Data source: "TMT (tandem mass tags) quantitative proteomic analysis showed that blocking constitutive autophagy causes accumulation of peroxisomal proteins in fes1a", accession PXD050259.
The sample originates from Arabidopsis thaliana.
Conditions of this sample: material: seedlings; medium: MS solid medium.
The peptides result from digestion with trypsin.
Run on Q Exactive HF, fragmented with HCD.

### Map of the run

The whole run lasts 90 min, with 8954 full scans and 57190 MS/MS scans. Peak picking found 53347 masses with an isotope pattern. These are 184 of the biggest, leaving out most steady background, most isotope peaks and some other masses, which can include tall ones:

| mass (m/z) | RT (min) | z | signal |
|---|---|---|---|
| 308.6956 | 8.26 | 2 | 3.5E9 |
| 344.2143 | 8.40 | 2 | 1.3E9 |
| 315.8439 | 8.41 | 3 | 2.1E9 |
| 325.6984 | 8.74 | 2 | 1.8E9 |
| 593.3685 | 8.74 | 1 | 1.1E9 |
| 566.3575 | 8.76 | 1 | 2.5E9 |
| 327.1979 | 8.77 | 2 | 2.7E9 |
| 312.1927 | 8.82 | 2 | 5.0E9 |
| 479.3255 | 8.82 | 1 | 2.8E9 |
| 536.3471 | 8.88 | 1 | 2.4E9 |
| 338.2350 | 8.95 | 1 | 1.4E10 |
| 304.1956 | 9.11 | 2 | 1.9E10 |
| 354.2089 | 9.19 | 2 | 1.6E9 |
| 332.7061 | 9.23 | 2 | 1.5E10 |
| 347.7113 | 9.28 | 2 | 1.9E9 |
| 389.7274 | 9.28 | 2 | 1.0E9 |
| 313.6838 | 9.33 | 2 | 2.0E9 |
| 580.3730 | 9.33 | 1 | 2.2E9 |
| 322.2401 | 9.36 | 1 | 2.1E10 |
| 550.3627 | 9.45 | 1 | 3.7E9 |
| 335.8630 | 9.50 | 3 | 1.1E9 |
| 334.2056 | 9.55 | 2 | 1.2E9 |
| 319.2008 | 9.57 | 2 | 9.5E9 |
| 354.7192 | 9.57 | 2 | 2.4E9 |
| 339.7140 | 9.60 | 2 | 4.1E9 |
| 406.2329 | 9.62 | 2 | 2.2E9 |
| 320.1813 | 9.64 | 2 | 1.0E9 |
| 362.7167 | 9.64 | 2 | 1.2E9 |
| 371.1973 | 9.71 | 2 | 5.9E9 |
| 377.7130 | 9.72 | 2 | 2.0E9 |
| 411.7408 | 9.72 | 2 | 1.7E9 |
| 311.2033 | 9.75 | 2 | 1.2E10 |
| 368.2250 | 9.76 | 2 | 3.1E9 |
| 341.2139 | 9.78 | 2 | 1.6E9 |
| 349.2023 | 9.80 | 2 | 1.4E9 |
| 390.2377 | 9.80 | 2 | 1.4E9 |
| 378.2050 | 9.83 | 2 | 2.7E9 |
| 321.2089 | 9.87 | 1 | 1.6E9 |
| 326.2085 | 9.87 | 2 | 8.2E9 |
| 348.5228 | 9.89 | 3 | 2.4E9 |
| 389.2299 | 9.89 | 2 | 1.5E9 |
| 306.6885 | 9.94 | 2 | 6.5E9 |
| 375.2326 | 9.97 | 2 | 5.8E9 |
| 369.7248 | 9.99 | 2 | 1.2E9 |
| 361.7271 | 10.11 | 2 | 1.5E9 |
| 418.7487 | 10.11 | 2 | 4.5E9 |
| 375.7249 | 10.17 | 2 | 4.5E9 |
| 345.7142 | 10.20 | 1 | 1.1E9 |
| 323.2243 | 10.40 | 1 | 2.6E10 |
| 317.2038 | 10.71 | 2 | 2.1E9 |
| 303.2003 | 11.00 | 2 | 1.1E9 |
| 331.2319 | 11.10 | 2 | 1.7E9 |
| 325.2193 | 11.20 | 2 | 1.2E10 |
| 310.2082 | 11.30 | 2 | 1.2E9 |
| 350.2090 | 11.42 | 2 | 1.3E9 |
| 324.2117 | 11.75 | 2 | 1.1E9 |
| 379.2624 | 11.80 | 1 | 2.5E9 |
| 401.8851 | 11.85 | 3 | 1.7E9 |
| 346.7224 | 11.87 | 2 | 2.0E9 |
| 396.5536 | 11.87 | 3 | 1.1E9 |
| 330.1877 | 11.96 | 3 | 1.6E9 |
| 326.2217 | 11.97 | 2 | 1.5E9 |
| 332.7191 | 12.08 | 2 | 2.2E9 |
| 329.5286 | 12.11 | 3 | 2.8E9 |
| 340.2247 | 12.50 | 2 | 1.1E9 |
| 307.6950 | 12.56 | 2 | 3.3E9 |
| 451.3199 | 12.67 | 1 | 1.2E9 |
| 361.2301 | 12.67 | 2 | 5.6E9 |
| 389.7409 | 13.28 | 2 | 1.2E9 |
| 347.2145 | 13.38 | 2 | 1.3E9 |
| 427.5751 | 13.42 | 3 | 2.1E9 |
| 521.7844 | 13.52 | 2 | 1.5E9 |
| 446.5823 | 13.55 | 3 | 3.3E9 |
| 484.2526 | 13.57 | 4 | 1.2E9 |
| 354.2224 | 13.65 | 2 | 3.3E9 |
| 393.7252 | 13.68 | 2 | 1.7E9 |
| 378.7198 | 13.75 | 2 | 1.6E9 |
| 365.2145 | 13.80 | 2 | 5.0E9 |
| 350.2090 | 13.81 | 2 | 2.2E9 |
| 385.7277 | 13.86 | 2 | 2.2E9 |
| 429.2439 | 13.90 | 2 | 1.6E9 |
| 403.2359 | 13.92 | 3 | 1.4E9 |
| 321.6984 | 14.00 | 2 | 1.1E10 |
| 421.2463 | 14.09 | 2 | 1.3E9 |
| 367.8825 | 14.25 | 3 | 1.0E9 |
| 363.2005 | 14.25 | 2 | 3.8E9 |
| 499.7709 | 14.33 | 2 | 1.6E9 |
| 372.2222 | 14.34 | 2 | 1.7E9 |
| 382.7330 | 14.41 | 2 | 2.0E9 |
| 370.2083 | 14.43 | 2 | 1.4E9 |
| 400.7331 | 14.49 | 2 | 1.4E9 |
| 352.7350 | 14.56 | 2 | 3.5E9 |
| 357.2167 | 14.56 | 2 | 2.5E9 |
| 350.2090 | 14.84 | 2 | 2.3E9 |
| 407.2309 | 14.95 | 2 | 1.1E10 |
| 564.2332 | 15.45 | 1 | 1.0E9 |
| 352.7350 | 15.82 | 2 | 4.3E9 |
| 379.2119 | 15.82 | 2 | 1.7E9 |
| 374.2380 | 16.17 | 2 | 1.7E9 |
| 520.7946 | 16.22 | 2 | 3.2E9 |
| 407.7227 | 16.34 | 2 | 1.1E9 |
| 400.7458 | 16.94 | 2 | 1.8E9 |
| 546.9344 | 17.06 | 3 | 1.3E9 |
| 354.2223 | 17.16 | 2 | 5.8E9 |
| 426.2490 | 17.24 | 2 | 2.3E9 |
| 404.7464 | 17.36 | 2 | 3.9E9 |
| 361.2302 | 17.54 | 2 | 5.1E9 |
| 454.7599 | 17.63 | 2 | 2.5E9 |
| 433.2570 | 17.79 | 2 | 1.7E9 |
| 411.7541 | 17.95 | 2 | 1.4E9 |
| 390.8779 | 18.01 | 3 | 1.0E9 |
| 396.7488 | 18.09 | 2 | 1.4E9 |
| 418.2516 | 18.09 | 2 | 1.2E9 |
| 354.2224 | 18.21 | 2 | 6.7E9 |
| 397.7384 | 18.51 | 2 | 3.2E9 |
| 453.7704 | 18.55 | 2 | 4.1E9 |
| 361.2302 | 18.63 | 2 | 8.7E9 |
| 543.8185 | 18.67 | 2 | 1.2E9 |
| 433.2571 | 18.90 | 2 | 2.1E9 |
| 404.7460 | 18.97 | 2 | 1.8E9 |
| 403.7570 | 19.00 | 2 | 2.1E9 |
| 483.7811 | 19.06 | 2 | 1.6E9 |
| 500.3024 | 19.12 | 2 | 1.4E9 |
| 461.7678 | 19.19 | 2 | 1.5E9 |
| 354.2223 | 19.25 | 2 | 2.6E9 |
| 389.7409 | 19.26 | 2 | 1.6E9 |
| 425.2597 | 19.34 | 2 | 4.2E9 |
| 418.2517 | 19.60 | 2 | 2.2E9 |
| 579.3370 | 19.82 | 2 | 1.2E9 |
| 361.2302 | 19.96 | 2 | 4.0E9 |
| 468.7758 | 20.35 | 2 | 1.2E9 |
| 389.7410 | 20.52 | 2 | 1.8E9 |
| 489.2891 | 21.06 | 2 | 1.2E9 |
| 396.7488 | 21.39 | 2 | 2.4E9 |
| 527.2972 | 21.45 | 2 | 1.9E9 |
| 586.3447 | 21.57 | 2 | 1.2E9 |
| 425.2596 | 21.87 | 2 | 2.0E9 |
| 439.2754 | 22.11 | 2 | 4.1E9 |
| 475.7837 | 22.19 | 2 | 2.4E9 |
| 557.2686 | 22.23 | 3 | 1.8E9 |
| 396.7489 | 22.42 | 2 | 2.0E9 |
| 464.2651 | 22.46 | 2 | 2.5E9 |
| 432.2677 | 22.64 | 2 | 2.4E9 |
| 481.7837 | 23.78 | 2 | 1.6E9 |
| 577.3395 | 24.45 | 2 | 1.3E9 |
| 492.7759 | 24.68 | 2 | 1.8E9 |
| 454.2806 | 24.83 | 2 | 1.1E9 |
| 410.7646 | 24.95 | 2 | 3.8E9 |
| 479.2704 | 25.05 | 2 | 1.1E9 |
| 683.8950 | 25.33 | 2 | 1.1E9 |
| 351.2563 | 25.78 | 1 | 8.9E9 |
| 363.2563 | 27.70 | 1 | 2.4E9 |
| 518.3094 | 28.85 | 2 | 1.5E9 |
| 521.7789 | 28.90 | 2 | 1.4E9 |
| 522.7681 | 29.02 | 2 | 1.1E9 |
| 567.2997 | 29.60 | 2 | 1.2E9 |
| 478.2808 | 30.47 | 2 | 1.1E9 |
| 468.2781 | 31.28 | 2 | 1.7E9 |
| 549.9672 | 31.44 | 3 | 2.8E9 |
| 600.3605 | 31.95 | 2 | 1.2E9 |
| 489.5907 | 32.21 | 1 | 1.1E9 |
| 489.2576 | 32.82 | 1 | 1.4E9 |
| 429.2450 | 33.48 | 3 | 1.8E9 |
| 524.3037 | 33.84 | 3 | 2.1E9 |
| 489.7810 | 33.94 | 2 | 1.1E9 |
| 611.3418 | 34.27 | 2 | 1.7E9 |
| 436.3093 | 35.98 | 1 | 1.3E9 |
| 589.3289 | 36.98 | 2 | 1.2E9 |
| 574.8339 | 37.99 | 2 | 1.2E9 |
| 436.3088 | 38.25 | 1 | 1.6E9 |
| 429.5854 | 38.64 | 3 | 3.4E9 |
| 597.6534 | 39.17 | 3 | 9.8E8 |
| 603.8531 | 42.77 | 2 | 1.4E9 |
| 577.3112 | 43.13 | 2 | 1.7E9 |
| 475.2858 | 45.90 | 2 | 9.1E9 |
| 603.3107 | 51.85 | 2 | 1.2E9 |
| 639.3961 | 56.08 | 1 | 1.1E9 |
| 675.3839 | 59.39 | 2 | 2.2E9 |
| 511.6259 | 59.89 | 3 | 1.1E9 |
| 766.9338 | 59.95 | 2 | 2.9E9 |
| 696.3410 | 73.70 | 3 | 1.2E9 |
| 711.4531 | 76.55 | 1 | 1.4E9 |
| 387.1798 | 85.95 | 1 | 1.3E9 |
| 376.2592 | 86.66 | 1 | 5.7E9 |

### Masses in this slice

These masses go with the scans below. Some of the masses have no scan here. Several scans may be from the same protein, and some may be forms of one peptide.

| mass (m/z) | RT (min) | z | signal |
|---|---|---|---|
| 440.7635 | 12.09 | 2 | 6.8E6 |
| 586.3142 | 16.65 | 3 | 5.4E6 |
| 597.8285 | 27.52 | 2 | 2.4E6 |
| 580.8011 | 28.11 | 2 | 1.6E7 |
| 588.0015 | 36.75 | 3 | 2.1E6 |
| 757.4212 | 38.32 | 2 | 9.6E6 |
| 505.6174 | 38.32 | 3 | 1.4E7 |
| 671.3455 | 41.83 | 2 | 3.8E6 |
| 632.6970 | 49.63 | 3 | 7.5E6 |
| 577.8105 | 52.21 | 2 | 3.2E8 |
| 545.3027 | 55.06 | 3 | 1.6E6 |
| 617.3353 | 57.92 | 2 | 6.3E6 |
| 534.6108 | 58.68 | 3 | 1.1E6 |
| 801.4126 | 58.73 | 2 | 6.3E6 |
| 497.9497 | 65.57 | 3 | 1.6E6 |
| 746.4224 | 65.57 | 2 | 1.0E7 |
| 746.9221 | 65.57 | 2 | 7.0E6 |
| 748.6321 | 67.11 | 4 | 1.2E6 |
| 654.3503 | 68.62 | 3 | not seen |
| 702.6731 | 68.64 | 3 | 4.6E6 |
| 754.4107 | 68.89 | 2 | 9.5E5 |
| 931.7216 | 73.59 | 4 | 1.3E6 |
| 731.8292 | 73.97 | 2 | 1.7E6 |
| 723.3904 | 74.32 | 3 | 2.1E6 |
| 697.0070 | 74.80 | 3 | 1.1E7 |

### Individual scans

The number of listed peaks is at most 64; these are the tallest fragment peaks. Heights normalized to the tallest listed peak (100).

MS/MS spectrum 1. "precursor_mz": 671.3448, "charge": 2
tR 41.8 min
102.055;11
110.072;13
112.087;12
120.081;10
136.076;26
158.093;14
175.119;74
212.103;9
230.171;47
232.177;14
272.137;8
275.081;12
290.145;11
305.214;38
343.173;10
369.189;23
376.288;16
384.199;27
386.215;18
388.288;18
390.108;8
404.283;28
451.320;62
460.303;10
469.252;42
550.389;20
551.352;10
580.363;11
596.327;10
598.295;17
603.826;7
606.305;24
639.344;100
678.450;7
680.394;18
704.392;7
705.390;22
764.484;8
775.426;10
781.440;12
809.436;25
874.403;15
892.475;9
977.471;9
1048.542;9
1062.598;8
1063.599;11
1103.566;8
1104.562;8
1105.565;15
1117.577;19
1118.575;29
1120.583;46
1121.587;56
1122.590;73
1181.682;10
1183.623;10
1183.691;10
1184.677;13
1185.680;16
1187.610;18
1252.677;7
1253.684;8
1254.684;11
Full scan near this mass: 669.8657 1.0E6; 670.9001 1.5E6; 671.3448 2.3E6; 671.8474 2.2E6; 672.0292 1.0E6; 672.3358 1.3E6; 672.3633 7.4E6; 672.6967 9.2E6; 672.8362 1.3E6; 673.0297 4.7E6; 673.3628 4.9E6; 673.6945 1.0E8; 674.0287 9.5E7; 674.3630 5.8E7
First choice: (tmtpro)-VFEEM(ox)PNR
Probability: 0.99
Fragment assignments: 102.055 imm E | 112.087 imm R-NH3 | 120.081 imm F | 158.093 y1-NH3+ | 175.119 y1+ | 272.137 y2-NH3+ | 305.214 whole tag | 369.189 y3-NH3+ | 376.288 a1+ | 386.215 y3+ | 404.283 b1+ | 469.252 y4-CH4SO+ | 551.352 b2+ | 598.295 y5-CH4SO+ | 639.344 parent-CH4SO++ | 680.394 b3+ | 781.440 a4+ | 809.436 b4+ | 874.403 y7-CH4SO+ | 892.475 b5-CH4SO+ | 1103.566 b7-CH4SO+ | 1104.562 b7-CH4SO+ iso1

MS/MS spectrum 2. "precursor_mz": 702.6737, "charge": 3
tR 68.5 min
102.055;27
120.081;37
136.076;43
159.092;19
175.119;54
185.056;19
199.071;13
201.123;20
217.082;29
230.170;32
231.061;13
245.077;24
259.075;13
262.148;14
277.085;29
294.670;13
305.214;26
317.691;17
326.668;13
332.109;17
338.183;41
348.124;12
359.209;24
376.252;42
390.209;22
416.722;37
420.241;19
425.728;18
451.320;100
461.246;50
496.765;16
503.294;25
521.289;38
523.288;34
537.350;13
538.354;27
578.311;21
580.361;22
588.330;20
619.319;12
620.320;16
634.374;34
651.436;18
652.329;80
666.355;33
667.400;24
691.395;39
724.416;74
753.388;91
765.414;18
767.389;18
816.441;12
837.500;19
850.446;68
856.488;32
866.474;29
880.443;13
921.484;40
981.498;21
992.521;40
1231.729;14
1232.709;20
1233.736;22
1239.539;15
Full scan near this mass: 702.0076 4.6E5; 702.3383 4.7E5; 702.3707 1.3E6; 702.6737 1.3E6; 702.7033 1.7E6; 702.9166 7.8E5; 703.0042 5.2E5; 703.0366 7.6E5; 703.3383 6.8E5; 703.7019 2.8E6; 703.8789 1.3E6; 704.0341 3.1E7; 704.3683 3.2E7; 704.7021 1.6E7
First choice: (tmtpro)-AM(ox)ELDDEDISYLTNR isolated at M+1
Probability: 0.60
Other contenders: (tmtpro)-AM(ox)EIDDEDISYITNR isolated at M+1 (confidence 0.35)
The sequence fits with Ile and with Leu.
Fragment assignments, taking the likeliest candidate: 102.055 imm E | 136.076 imm Y | 175.119 y1+ | 305.214 whole tag | 376.252 b1+ | 390.209 y3+ | 503.294 y4+ | 523.288 b2+ | 588.330 b3-CH4SO+ | 652.329 b3+ | 666.355 y5+ | 753.388 y6+ | 765.414 b4+ | 816.441 b5-CH4SO+ | 866.474 y7+ | 880.443 b5+ | 981.498 y8+ | 1239.539 b8+

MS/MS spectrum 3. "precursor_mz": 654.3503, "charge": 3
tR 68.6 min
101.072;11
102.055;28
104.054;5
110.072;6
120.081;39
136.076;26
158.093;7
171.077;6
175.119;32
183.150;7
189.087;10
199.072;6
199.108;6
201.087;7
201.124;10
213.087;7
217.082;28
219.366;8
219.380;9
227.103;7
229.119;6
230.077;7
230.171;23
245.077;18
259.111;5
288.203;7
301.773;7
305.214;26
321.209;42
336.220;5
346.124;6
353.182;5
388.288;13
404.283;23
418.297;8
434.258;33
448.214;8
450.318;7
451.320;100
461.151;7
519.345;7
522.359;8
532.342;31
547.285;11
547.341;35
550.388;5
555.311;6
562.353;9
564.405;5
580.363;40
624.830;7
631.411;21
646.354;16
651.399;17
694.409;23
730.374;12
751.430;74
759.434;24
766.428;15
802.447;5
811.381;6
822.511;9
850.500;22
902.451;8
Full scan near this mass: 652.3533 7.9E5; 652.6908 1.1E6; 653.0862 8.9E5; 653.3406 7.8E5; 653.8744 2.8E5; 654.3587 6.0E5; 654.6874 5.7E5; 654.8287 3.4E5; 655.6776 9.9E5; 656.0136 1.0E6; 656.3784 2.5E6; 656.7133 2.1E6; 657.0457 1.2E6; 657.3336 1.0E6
First choice: (tmtpro)-EIFGVTDEDAEK(tmtpro)
Probability: 0.99
Fragment assignments: 102.055 imm E | 120.081 imm F | 189.087 int. TD-CO | 199.072 int. TD-H2O | 201.087 int. AE | 201.124 int. VT | 217.082 int. TD | 245.077 int. DE | 305.214 whole tag | 346.124 int. TDE | 434.258 b1+ | 451.320 y1+ | 461.151 int. TDED | 519.345 a2+ | 547.341 b2+ | 562.353 y2-H2O+ | 580.363 y2+ | 651.399 y3+ | 694.409 b3+ | 751.430 b4+ | 766.428 y4+ | 822.511 a5+ | 850.500 b5+

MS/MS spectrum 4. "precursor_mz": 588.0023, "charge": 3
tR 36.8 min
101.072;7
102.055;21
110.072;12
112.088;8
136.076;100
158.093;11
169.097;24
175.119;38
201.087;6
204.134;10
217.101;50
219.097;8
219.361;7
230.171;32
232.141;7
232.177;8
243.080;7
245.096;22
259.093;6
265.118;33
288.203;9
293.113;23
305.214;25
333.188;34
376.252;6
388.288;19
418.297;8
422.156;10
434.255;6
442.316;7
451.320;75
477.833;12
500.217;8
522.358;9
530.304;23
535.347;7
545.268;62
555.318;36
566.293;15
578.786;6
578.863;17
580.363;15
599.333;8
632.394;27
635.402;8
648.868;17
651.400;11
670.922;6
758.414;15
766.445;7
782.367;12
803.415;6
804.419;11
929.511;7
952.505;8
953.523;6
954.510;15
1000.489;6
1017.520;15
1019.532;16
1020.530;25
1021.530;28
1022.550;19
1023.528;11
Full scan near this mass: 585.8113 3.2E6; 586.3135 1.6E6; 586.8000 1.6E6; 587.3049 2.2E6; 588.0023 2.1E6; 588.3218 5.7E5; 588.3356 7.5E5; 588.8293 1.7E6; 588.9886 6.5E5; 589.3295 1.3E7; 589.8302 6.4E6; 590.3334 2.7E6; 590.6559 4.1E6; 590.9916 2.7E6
First choice: YEEALSDAK(tmtpro)K(tmtpro)
Probability: 0.99
Fragment assignments: 102.055 imm E | 136.076 imm Y | 265.118 a2+ | 293.113 b2+ | 305.214 whole tag | 422.156 b3+ | 442.316 y2++ | 451.320 y1+ | 477.833 y3++ | 535.347 y4++ | 578.863 y5++ | 635.402 y6++ | 670.922 y7++

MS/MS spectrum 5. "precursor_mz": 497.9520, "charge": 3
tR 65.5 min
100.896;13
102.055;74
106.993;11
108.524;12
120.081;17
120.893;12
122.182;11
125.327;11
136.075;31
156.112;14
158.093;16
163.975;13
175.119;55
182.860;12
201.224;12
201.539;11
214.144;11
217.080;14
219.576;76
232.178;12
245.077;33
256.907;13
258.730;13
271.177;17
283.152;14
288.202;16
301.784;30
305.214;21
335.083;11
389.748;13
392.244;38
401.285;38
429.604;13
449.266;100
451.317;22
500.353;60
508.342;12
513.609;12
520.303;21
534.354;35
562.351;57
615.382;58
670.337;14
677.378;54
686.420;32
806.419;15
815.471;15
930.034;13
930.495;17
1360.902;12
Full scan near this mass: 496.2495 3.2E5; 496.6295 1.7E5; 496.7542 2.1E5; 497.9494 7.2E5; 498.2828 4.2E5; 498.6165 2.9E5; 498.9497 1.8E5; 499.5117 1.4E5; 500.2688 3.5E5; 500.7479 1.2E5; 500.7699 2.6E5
First choice: (tmtpro)-SGIDEADVLIR
Probability: 0.99
Fragment assignments: 102.055 imm E | 158.093 y1-NH3+ | 175.119 y1+ | 217.080 int. DE-CO | 245.077 int. DE | 271.177 y2-NH3+ | 288.202 y2+ | 305.214 whole tag | 392.244 b1+ | 401.285 y3+ | 449.266 b2+ | 500.353 y4+ | 534.354 a3+ | 562.351 b3+ | 615.382 y5+ | 677.378 b4+ | 686.420 y6+ | 806.419 b5+ | 815.471 y7+ | 930.495 y8+

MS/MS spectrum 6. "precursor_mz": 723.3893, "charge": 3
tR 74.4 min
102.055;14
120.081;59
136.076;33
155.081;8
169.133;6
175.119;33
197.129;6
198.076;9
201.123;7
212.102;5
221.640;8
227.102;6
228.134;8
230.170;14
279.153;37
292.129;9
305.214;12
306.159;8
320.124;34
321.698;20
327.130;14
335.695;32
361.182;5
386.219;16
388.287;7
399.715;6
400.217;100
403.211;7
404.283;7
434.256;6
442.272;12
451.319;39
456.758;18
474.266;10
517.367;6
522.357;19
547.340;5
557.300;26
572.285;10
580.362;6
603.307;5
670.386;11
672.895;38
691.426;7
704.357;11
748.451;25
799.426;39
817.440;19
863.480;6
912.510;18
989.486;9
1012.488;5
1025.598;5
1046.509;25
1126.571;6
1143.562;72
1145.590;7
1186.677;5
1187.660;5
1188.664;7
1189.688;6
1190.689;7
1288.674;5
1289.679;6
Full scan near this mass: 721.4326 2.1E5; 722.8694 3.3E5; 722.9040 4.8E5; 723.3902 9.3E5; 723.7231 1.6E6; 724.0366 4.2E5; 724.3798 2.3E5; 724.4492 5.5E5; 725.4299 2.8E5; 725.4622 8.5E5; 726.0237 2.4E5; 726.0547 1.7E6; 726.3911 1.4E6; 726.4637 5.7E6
First choice: (tmtpro)-HDLELLPGGDLTEIGER
Probability: 0.99
Fragment assignments: 102.055 imm E | 155.081 int. PG | 175.119 y1+ | 212.102 int. PGG | 221.640 b1++ | 279.153 b2++ | 305.214 whole tag | 327.130 int. PGGD | 335.695 b3++ | 361.182 y3+ | 400.217 b4++ | 442.272 b1+ | 456.758 b5++ | 474.266 y4+ | 557.300 b2+ | 572.285 y11++ | 603.307 y5+ | 670.386 b3+ | 704.357 y6+ | 799.426 b4+ | 817.440 y7+ | 912.510 b5+ | 989.486 y9+ | 1025.598 b6+ | 1046.509 y10+ | 1143.562 y11+

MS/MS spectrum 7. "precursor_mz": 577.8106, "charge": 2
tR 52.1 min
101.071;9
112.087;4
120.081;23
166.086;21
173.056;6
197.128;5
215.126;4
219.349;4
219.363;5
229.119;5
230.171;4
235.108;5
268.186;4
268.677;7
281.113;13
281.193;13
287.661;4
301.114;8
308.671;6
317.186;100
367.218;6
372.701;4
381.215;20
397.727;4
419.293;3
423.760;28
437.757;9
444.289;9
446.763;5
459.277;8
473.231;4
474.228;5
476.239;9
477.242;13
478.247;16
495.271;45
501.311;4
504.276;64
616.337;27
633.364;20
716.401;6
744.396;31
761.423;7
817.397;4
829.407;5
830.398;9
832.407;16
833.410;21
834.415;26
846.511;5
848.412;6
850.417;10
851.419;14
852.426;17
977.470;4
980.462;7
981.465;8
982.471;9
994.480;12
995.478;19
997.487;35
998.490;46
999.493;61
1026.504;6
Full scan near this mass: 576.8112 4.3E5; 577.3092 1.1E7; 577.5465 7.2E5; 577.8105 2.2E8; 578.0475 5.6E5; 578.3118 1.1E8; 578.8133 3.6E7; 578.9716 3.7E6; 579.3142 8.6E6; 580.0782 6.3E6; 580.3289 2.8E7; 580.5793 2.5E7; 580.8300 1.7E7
First choice: (tmtpro)-RGDQLDF
Probability: 0.90
Fragment assignments: 101.071 imm Q | 112.087 imm R-NH3 | 120.081 imm F | 166.086 y1+ | 281.113 y2+ | 301.114 int. GDQ | 372.701 b4-NH3++ | 381.215 b4++ | 437.757 b5++ | 495.271 b6++ | 501.311 b2-NH3+ | 616.337 b3-NH3+ | 633.364 b3+ | 744.396 b4-NH3+ | 761.423 b4+

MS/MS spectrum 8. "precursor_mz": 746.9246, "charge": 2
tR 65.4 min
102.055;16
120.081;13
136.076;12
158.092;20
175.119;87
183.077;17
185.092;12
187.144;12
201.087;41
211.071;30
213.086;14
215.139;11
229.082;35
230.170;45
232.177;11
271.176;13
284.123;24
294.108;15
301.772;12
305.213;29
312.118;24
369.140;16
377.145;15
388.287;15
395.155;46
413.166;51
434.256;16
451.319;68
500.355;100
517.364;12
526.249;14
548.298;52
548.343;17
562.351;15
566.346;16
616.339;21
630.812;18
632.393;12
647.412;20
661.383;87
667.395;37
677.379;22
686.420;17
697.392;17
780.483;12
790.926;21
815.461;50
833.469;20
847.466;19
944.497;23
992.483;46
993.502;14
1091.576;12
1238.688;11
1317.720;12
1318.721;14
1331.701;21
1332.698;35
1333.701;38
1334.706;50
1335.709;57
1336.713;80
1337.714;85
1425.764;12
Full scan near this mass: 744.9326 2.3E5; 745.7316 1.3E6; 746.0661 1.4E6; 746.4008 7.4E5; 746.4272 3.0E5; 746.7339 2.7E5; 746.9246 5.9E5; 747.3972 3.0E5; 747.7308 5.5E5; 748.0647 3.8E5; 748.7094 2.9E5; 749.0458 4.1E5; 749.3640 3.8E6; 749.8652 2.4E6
First choice: (tmtpro)-SGIDEADVLIR isolated at M+1
Probability: 0.99
Fragment assignments: 102.055 imm E | 158.092 y1-NH3+ | 175.119 y1+ | 271.176 y2-NH3+ | 305.213 whole tag | 500.355 y4+ | 562.351 b3+ | 677.379 b4+ | 686.420 y6+ | 815.461 y7+ | 992.483 b7+ | 1317.720 b10+ | 1318.721 b10+ iso1

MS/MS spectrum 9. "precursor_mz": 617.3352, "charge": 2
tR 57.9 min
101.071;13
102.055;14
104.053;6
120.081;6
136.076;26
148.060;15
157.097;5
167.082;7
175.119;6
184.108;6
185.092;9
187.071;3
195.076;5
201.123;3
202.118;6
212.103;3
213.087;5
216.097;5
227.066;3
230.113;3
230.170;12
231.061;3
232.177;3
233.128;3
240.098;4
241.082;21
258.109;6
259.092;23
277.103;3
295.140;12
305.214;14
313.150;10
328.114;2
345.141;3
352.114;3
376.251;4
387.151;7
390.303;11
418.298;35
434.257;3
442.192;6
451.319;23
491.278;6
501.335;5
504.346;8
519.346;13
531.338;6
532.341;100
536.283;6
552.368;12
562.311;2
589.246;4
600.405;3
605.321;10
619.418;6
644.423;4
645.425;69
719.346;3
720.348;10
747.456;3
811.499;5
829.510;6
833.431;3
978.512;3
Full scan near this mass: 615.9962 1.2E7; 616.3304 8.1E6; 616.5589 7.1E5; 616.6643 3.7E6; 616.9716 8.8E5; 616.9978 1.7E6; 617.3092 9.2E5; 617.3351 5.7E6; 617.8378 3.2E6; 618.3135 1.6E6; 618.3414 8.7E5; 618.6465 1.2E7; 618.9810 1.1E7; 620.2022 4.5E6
First choice: (tmtpro)-LNLPSQEE
Probability: 0.98
Fragment assignments: 101.071 imm Q | 102.055 imm E | 148.060 y1+ | 157.097 int. PS-CO | 167.082 int. PS-H2O | 185.092 int. PS | 216.097 int. SQ | 230.113 int. QE-CO | 240.098 int. QE-H2O | 258.109 int. QE | 259.092 y2-H2O+ | 277.103 y2+ | 295.140 int. PSQ-H2O | 305.214 whole tag | 313.150 int. PSQ | 345.141 int. SQE | 387.151 y3-H2O+ | 390.303 a1+ | 418.298 b1+ | 442.192 int. PSQE | 504.346 a2+ | 532.341 b2+ | 589.246 y5+ | 645.425 b3+ | 811.499 b5-H2O+ | 829.510 b5+

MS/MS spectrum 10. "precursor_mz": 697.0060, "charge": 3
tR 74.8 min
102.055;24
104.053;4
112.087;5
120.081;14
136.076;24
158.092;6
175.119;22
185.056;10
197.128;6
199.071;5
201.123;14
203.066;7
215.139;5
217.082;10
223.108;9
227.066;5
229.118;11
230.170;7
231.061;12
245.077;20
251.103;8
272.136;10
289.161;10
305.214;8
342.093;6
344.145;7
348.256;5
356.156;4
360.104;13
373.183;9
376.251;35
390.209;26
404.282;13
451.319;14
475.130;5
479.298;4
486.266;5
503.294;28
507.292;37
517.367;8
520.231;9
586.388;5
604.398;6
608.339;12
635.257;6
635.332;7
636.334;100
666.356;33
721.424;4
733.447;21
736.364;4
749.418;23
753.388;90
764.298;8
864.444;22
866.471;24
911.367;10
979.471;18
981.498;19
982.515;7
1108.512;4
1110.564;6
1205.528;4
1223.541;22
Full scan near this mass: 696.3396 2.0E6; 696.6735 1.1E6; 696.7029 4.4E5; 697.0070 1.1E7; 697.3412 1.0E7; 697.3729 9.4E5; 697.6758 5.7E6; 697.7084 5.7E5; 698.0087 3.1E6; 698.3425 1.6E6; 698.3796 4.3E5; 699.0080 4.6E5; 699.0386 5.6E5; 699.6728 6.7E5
First choice: (tmtpro)-AMELDDEDISYLTNR
Probability: 0.65
Other contenders: (tmtpro)-AMEIDDEDISYITNR (confidence 0.35)
The sequence fits with Ile and with Leu.
Fragment assignments, taking the likeliest candidate: 102.055 imm E | 104.053 imm M | 112.087 imm R-NH3 | 136.076 imm Y | 158.092 y1-NH3+ | 175.119 y1+ | 197.128 int. LT-H2O | 201.123 int. IS | 203.066 int. DD-CO | 215.139 int. LT | 217.082 int. DE-CO | 223.108 int. SY-CO | 227.066 int. DE-H2O | 229.118 int. LD | 231.061 int. DD | 245.077 int. DE | 251.103 int. SY | 272.136 y2-NH3+ | 289.161 y2+ | 305.214 whole tag | 342.093 int. DDE-H2O | 344.145 int. LDD | 348.256 a1+ | 360.104 int. DDE | 373.183 y3-NH3+ | 376.251 b1+ | 390.209 y3+ | 475.130 int. DDED | 479.298 a2+ | 486.266 y4-NH3+ | 503.294 y4+ | 507.292 b2+ | 608.339 a3+ | 636.334 b3+ | 666.356 y5+ | 721.424 a4+ | 736.364 y6-NH3+ | 749.418 b4+ | 753.388 y6+ | 864.444 b5+ | 866.471 y7+ | 979.471 b6+ | 981.498 y8+ | 1108.512 b7+ | 1205.528 b8-H2O+ | 1223.541 b8+
Probable second peptide in the scan: (tmtpro)-VISELGDSAFEDQC(cam)GR/3 at m/z 696.34, with 517.367 b2+ | 520.231 y4+ | 604.398 b3+ | 635.257 y5+ | 764.298 y6+ | 911.367 y7+

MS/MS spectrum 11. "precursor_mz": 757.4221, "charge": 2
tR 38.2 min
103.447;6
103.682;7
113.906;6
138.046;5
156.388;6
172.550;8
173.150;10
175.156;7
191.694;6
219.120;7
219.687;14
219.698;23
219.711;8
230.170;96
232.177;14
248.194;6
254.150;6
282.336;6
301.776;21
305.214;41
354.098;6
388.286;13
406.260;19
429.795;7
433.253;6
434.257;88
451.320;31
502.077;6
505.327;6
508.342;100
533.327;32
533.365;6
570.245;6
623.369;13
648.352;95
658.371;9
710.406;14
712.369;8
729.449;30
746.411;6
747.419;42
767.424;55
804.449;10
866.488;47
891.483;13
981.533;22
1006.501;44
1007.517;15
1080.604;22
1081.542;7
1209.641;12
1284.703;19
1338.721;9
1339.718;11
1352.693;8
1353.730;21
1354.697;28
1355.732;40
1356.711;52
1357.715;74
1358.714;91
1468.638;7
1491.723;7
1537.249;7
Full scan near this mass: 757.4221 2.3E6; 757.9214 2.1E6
First choice: (tmtpro)-EVDVGSDGK(tmtpro)
Probability: 0.99
Fragment assignments: 305.214 whole tag | 406.260 a1+ | 434.257 b1+ | 451.320 y1+ | 505.327 a2+ | 508.342 y2+ | 533.327 b2+ | 623.369 y3+ | 648.352 b3+ | 710.406 y4+ | 747.419 b4+ | 767.424 y5+ | 804.449 b5+ | 866.488 y6+ | 891.483 b6+ | 1006.501 b7+

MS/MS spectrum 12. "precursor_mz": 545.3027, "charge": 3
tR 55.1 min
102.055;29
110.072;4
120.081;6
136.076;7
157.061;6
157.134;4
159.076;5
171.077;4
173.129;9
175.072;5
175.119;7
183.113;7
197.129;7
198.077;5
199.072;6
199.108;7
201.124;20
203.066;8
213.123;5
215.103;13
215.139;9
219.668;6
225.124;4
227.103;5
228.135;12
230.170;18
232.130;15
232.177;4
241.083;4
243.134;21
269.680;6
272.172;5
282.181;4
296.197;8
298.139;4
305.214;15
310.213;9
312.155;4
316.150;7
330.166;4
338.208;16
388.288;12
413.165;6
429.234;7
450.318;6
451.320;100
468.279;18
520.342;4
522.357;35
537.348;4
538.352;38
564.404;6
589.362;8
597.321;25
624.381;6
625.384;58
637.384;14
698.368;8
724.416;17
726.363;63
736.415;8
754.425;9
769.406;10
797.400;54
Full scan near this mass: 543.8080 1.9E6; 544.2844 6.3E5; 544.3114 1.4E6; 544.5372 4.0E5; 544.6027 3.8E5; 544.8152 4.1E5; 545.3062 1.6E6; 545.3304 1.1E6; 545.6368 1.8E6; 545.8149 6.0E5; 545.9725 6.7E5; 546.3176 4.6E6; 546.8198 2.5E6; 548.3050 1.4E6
First choice: (tmtpro)-YEEALSDAK(tmtpro)
Probability: 0.99
Fragment assignments: 102.055 imm E | 136.076 imm Y | 298.139 int. LSD-H2O | 305.214 whole tag | 316.150 int. LSD | 451.320 y1+ | 468.279 b1+ | 522.357 y2+ | 597.321 b2+ | 637.384 y3+ | 698.368 a3+ | 724.416 y4+ | 726.363 b3+ | 769.406 a4+ | 797.400 b4+

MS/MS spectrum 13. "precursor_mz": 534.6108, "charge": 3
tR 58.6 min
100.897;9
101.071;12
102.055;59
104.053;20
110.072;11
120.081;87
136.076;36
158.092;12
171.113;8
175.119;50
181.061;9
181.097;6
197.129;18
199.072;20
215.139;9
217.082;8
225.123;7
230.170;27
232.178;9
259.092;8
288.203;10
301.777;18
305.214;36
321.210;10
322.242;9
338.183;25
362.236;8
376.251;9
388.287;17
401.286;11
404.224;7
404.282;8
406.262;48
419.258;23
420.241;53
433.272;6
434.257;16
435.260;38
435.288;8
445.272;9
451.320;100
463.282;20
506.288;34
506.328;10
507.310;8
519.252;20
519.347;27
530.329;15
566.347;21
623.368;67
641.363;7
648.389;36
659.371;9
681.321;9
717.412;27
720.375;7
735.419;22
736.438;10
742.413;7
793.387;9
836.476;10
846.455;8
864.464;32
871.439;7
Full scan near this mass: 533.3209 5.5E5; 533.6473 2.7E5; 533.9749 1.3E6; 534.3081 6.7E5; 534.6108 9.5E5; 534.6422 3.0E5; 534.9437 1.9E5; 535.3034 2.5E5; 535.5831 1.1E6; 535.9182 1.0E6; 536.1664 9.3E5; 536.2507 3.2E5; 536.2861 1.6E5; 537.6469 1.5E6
First choice: (tmtpro)-TEFNM(ox)EEILR
Probability: 0.99
Fragment assignments: 102.055 imm E | 104.053 imm M | 120.081 imm F | 158.092 y1-NH3+ | 175.119 y1+ | 288.203 y2+ | 305.214 whole tag | 401.286 y3+ | 406.262 b1+ | 507.310 a2+ | 530.329 y4+ | 641.363 y5-H2O+ | 659.371 y5+ | 742.413 y6-CH4SO+

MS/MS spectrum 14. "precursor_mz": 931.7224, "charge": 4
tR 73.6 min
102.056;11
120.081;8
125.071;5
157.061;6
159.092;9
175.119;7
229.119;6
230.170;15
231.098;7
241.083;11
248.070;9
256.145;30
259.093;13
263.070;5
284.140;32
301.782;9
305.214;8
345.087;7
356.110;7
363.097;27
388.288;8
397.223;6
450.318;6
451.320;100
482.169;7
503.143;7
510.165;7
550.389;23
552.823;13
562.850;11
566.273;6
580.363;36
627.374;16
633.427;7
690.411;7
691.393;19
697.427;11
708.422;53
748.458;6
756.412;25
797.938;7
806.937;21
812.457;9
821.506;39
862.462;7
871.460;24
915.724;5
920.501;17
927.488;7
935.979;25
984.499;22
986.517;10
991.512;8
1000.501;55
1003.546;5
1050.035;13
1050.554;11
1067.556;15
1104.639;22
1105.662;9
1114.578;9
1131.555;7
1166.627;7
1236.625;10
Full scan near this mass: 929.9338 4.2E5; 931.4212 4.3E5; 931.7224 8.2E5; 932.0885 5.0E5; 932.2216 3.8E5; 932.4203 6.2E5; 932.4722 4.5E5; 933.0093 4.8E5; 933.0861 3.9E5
First choice: (tmtpro)-K(tmtpro)NSSVEEETEEEVEEDM(ox)PWIQEK(tmtpro) isolated at M+1
Probability: 0.99
Fragment assignments: 102.056 imm E | 159.092 imm W | 229.119 int. VE | 231.098 int. ET | 241.083 int. EE-H2O | 256.145 int. PW-CO | 259.093 int. EE | 263.070 int. DM(ox) | 284.140 int. PW | 305.214 whole tag | 397.223 int. PWI | 451.320 y1+ | 552.823 y6++ | 562.850 b5++ | 580.363 y2+ | 627.374 b6++ | 690.411 y3-H2O+ | 691.393 y3-NH3+ | 708.422 y3+ | 756.412 b8++ | 797.938 b9-H2O++ | 806.937 b9++ | 821.506 y4+ | 871.460 b10++ | 935.979 b11++ | 1000.501 b12++ | 1050.035 b13++ | 1104.639 y6+

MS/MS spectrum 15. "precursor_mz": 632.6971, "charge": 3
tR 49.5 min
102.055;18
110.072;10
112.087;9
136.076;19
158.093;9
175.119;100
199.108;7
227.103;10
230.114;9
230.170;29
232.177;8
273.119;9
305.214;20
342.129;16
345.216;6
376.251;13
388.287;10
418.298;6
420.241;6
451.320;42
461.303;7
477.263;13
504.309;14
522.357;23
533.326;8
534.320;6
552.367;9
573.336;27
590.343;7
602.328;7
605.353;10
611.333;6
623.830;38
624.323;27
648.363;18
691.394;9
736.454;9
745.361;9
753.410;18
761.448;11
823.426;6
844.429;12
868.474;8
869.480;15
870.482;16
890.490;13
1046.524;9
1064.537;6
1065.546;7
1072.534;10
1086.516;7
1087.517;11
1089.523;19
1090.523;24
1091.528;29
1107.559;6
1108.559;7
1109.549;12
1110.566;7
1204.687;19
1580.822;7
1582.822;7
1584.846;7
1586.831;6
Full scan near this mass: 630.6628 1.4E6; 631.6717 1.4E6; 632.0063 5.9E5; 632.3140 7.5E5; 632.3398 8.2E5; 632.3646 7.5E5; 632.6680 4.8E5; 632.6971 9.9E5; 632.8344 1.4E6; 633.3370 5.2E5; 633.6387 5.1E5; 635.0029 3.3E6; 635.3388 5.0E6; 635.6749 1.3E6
First choice: (tmtpro)-GDLTPEELK(tmtpro)ER isolated at M+1
Probability: 0.99
Fragment assignments: 102.055 imm E | 112.087 imm R-NH3 | 158.093 y1-NH3+ | 175.119 y1+ | 305.214 whole tag | 477.263 b2+ | 590.343 b3+ | 691.394 b4+ | 736.454 y3+ | 1046.524 b7+ | 1204.687 y7+

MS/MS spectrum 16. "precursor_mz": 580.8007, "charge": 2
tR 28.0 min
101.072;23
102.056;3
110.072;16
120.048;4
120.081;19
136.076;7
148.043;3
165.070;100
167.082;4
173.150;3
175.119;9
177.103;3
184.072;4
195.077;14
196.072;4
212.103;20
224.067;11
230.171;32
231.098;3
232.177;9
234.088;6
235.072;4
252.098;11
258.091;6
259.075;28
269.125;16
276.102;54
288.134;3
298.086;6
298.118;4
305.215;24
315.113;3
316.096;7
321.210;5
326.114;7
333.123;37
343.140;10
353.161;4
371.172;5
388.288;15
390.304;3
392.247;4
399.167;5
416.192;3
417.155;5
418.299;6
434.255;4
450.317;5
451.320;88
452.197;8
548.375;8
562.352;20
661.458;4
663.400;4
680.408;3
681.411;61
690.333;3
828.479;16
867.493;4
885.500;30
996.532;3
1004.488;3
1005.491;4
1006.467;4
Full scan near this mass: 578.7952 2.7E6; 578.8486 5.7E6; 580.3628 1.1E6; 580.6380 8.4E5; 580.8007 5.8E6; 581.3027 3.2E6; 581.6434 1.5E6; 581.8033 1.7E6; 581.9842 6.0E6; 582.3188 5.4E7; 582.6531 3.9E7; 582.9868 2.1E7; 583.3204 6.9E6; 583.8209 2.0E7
First choice: M(ox)QGFTEK(tmtpro)
Probability: 0.95
Fragment assignments: 101.072 imm Q | 102.056 imm E | 120.048 a1+ | 120.081 imm F | 212.103 b2-CH4SO+ | 231.098 int. TE | 258.091 b2-H2O+ | 259.075 b2-NH3+ | 269.125 b3-CH4SO+ | 276.102 b2+ | 305.215 whole tag | 315.113 b3-H2O+ | 316.096 b3-NH3+ | 333.123 b3+ | 416.192 b4-CH4SO+ | 451.320 y1+ | 562.352 y2-H2O+ | 663.400 y3-H2O+ | 681.411 y3+ | 828.479 y4+ | 867.493 y5-H2O+ | 885.500 y5+ | 996.532 y6-NH3+

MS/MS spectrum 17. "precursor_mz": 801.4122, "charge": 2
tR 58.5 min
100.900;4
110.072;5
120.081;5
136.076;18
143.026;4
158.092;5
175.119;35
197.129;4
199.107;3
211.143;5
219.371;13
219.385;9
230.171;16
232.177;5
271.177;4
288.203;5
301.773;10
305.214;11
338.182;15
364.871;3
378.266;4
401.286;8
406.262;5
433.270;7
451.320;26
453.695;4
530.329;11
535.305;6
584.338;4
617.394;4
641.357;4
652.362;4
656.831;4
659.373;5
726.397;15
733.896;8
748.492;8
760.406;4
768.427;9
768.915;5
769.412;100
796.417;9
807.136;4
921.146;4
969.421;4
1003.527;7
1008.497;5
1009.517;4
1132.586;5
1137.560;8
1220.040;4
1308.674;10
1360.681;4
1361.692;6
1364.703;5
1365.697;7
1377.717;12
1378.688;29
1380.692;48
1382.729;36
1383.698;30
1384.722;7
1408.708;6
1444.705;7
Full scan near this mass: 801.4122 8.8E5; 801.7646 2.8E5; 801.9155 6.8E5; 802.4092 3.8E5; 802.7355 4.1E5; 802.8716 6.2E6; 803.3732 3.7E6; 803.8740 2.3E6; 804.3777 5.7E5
Same neutral mass as scan 13, in a different charge state and at about the same time. Recurring here: that scan's b1+, y1+, y2+, y3+, y4+ and y5+.
First choice: (tmtpro)-TEFNM(ox)EEILR
Probability: 0.99
Fragment assignments: 120.081 imm F | 158.092 y1-NH3+ | 175.119 y1+ | 271.177 y2-NH3+ | 288.203 y2+ | 305.214 whole tag | 378.266 a1+ | 401.286 y3+ | 406.262 b1+ | 530.329 y4+ | 535.305 b2+ | 641.357 y5-H2O+ | 659.373 y5+ | 768.427 a4+ | 769.412 parent-CH4SO++ | 796.417 b4+ | 1003.527 y8-CH4SO+ | 1008.497 b6-CH4SO+

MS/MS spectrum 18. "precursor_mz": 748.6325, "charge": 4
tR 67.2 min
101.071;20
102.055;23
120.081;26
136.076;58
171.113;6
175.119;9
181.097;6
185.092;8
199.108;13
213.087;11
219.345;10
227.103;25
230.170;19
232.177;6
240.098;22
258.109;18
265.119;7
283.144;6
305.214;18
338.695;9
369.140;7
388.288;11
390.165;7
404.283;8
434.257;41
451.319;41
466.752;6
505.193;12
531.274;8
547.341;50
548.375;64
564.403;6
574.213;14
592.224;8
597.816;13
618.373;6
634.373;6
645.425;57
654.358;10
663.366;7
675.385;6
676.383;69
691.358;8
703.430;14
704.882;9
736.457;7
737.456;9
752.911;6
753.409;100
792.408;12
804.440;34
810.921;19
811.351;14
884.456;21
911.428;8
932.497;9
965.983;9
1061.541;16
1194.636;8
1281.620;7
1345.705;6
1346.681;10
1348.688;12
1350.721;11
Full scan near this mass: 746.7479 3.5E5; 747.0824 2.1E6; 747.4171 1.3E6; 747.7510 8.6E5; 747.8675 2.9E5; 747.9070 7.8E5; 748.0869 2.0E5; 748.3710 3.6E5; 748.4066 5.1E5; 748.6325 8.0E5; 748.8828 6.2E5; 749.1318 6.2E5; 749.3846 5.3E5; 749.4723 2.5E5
First choice: (tmtpro)-ELEQQEYFDPTIAEEEREK(tmtpro)
Probability: 0.99
Fragment assignments: 101.071 imm Q | 102.055 imm E | 120.081 imm F | 136.076 imm Y | 171.113 int. PT-CO | 181.097 int. PT-H2O | 185.092 int. DP-CO | 199.108 int. PT | 213.087 int. DP | 240.098 int. EQ-H2O | 258.109 int. EQ | 305.214 whole tag | 434.257 b1+ | 451.319 y1+ | 547.341 b2+ | 597.816 y7++ | 654.358 y8++ | 676.383 b3+ | 704.882 y9++ | 736.457 y3+ | 753.409 y10++ | 804.440 b4+ | 810.921 y11++ | 884.456 y12++ | 932.497 b5+ | 965.983 y13++ | 1061.541 b6+ | 1194.636 y7+

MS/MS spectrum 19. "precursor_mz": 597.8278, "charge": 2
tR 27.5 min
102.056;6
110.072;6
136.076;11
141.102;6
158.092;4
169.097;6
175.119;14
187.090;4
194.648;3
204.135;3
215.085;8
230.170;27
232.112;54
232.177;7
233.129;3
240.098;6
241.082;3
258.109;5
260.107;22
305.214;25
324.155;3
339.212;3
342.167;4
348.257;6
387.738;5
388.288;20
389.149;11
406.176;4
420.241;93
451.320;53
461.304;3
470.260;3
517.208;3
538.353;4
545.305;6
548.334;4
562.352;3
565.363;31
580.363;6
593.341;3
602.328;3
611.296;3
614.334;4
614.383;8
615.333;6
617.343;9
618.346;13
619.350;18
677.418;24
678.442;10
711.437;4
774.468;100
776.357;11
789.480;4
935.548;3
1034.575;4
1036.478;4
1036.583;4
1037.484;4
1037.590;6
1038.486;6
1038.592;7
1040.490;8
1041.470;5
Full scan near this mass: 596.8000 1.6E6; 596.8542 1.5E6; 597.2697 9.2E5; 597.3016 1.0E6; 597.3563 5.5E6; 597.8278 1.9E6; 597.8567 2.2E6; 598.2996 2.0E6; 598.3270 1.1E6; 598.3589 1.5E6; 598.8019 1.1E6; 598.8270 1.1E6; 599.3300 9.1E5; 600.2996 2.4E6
First choice: C(cam)VEQINK(tmtpro)
Probability: 0.95
Fragment assignments: 102.056 imm E | 232.112 a2+ | 260.107 b2+ | 305.214 whole tag | 389.149 b3+ | 451.320 y1+ | 470.260 int. VEQI | 517.208 b4+ | 548.334 y2-NH3+ | 565.363 y2+ | 678.442 y3+ | 789.480 y4-NH3+ | 935.548 y5+

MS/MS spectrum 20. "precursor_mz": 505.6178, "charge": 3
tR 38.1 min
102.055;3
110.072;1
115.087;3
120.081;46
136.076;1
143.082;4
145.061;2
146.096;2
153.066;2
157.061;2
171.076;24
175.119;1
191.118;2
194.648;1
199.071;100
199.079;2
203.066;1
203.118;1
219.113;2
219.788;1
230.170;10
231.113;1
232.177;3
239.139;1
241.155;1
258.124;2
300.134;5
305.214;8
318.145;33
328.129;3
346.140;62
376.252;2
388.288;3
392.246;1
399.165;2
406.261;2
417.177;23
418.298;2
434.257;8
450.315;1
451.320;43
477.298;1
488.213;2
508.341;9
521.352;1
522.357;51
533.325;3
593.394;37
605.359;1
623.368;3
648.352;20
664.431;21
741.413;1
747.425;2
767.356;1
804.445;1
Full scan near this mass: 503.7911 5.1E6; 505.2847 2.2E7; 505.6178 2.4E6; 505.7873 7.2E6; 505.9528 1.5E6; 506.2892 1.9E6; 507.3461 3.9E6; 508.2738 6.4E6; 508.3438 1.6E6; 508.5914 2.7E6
First choice: (tmtpro)-EVDVGSDGK(tmtpro) isolated at M+1
Probability: 0.99
Fragment assignments: 102.055 imm E | 305.214 whole tag | 406.261 a1+ | 434.257 b1+ | 451.320 y1+ | 508.341 y2+ | 533.325 b2+ | 605.359 y3-H2O+ | 623.368 y3+ | 648.352 b3+ | 747.425 b4+ | 804.445 b5+

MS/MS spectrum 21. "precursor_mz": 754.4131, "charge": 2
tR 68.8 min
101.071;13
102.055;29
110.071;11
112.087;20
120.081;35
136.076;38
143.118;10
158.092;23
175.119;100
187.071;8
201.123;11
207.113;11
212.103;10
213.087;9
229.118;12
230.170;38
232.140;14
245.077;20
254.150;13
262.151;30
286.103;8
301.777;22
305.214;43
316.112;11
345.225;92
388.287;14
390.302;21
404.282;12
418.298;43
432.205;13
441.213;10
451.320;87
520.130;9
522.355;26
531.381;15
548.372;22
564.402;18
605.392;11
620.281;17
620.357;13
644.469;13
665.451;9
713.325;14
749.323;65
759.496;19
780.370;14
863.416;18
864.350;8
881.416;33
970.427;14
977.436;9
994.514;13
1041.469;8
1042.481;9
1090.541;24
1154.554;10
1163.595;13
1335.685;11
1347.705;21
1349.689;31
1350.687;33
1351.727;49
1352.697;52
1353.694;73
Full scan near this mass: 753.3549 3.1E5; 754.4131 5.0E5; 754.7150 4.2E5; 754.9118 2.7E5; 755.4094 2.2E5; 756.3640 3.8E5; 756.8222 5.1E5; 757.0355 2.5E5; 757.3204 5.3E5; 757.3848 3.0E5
First choice: (tmtpro)-ILIDEC(cam)DIGR
Probability: 0.99
Fragment assignments: 102.055 imm E | 112.087 imm R-NH3 | 158.092 y1-NH3+ | 175.119 y1+ | 232.140 y2+ | 305.214 whole tag | 345.225 y3+ | 390.302 a1+ | 418.298 b1+ | 531.381 b2+ | 620.281 y5+ | 644.469 b3+ | 749.323 y6+ | 759.496 b4+ | 864.350 y7+ | 977.436 y8+ | 1163.595 b7+

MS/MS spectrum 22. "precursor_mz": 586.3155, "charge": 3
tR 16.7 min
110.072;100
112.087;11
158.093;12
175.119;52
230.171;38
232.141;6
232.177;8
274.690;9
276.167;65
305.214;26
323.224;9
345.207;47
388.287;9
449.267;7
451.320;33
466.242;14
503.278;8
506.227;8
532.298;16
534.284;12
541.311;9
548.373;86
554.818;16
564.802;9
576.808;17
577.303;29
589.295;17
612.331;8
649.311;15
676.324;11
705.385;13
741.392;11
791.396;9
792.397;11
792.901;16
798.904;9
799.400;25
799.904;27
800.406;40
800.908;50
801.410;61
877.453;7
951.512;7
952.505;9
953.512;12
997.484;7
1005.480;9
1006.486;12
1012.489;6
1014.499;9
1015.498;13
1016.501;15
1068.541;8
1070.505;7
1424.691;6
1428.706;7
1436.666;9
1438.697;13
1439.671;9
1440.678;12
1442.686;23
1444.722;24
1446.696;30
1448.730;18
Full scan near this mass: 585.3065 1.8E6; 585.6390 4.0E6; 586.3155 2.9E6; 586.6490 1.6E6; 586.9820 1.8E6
First choice: (tmtpro)-NDDK(tmtpro)SPSETR
Probability: 0.99
Fragment assignments: 112.087 imm R-NH3 | 158.093 y1-NH3+ | 175.119 y1+ | 276.167 y2+ | 305.214 whole tag | 534.284 b2+ | 541.311 b4++ | 554.818 y7++ | 589.295 y5+ | 612.331 y8++ | 649.311 b3+ | 676.324 y6+ | 741.392 b8++

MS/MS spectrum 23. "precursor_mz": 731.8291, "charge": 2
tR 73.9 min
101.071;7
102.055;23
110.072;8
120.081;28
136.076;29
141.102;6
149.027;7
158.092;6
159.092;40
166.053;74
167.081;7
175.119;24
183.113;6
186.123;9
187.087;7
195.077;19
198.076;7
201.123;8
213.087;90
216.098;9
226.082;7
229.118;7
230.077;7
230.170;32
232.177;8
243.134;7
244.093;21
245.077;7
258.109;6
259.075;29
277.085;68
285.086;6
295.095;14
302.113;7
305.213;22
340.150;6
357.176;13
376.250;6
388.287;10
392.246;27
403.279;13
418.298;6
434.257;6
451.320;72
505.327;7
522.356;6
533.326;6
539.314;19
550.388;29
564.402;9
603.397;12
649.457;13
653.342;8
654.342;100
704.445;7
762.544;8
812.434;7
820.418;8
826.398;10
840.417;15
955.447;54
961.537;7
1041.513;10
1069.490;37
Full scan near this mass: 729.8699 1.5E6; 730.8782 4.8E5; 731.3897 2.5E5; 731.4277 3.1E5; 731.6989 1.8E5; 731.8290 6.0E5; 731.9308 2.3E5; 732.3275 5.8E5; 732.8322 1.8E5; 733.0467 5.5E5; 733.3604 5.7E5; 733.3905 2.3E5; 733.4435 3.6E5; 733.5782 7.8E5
First choice: (tmtpro)-SFDWDNVEM(ox)
Probability: 0.99
Fragment assignments: 102.055 imm E | 120.081 imm F | 159.092 imm W | 166.053 y1+ | 277.085 y2-H2O+ | 295.095 y2+ | 305.213 whole tag | 392.246 b1+ | 539.314 b2+ | 654.342 b3+ | 840.417 b4+ | 955.447 b5+ | 1069.490 b6+

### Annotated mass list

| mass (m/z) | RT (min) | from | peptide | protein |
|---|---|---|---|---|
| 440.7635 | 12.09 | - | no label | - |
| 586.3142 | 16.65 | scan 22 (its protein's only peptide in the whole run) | (tmtpro)-NDDK(tmtpro)SPSETR | NIG (A0A178V2M7) (rests on one peptide) |
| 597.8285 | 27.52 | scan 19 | C(cam)VEQINK(tmtpro) | HOP3 |
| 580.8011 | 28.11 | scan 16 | M(ox)QGFTEK(tmtpro) | MAH20.10 |
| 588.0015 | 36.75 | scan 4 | YEEALSDAK(tmtpro)K(tmtpro) | HOP3 |
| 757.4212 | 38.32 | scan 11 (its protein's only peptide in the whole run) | (tmtpro)-EVDVGSDGK(tmtpro) | CML13 (or a close relative) (rests on one peptide) |
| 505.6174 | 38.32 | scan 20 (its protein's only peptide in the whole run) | (tmtpro)-EVDVGSDGK(tmtpro) isolated at M+1 | CML13 (or a close relative) (rests on one peptide) |
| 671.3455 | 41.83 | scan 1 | (tmtpro)-VFEEM(ox)PNR | At1g55890 |
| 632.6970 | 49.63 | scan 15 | (tmtpro)-GDLTPEELK(tmtpro)ER isolated at M+1 | HOP3 (or a close relative) |
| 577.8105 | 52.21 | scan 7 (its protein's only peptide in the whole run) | (tmtpro)-RGDQLDF | petG (rests on one peptide) |
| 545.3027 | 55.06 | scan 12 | (tmtpro)-YEEALSDAK(tmtpro) | HOP3 |
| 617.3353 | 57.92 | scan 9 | (tmtpro)-LNLPSQEE | At1g55890 |
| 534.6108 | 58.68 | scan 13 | (tmtpro)-TEFNM(ox)EEILR | MAH20.10 |
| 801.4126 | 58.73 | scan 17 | (tmtpro)-TEFNM(ox)EEILR | MAH20.10 |
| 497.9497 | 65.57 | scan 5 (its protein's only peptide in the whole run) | (tmtpro)-SGIDEADVLIR | VTI12 (rests on one peptide) |
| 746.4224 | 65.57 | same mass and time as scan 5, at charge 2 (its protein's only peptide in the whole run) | (tmtpro)-SGIDEADVLIR | VTI12 (rests on one peptide) |
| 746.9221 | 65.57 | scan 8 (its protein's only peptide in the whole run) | (tmtpro)-SGIDEADVLIR isolated at M+1 | VTI12 (rests on one peptide) |
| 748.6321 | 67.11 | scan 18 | (tmtpro)-ELEQQEYFDPTIAEEEREK(tmtpro) | HOP3 |
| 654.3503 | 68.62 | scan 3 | (tmtpro)-EIFGVTDEDAEK(tmtpro) | MAH20.10 |
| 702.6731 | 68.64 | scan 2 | (tmtpro)-AM(ox)ELDDEDISYLTNR isolated at M+1 (I or L uncertain) | HOP3 (or a close relative) |
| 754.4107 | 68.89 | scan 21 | (tmtpro)-ILIDEC(cam)DIGR | ABCC1 |
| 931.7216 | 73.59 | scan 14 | (tmtpro)-K(tmtpro)NSSVEEETEEEVEEDM(ox)PWIQEK(tmtpro) isolated at M+1 | MAH20.10 |
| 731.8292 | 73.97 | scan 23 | (tmtpro)-SFDWDNVEM(ox) | ABCC1 |
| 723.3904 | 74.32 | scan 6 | (tmtpro)-HDLELLPGGDLTEIGER | ABCC1 (or a close relative) |
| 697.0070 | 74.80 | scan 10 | (tmtpro)-AMELDDEDISYLTNR (I or L uncertain) | HOP3 (or a close relative) |

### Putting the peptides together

- Scans 1 and 9: 2 peptides of Small ribosomal subunit protein mS78 (rPPR3a) (At1g55890, Q9LG23). These scans cover residues 131-138 and 391-398 of its 398 residues.
- Scans 2, 4, 10, 12, 15, 18 and 19: 6 peptides of Hsp70-Hsp90 organizing protein 3 (HOP3, Q9STH1). These scans cover residues 52-61, 256-270, 357-375, 480-486 and 490-500 of its 558 residues. 2 of the peptides could also come from a close relative.
- Scans 3, 13, 14, 16 and 17: 4 peptides of Ribosomal RNA small subunit methyltransferase J (MAH20.10, Q93VT6). These scans cover residues 68-90, 184-193, 249-255 and 290-301 of its 346 residues.
- Scans 6, 21 and 23: 3 peptides of ABC transporter C family member 1 (ABCC1, Q9C8G9). These scans cover residues 720-736, 1295-1304 and 1614-1622 of its 1622 residues. 1 of the peptides could also come from a close relative.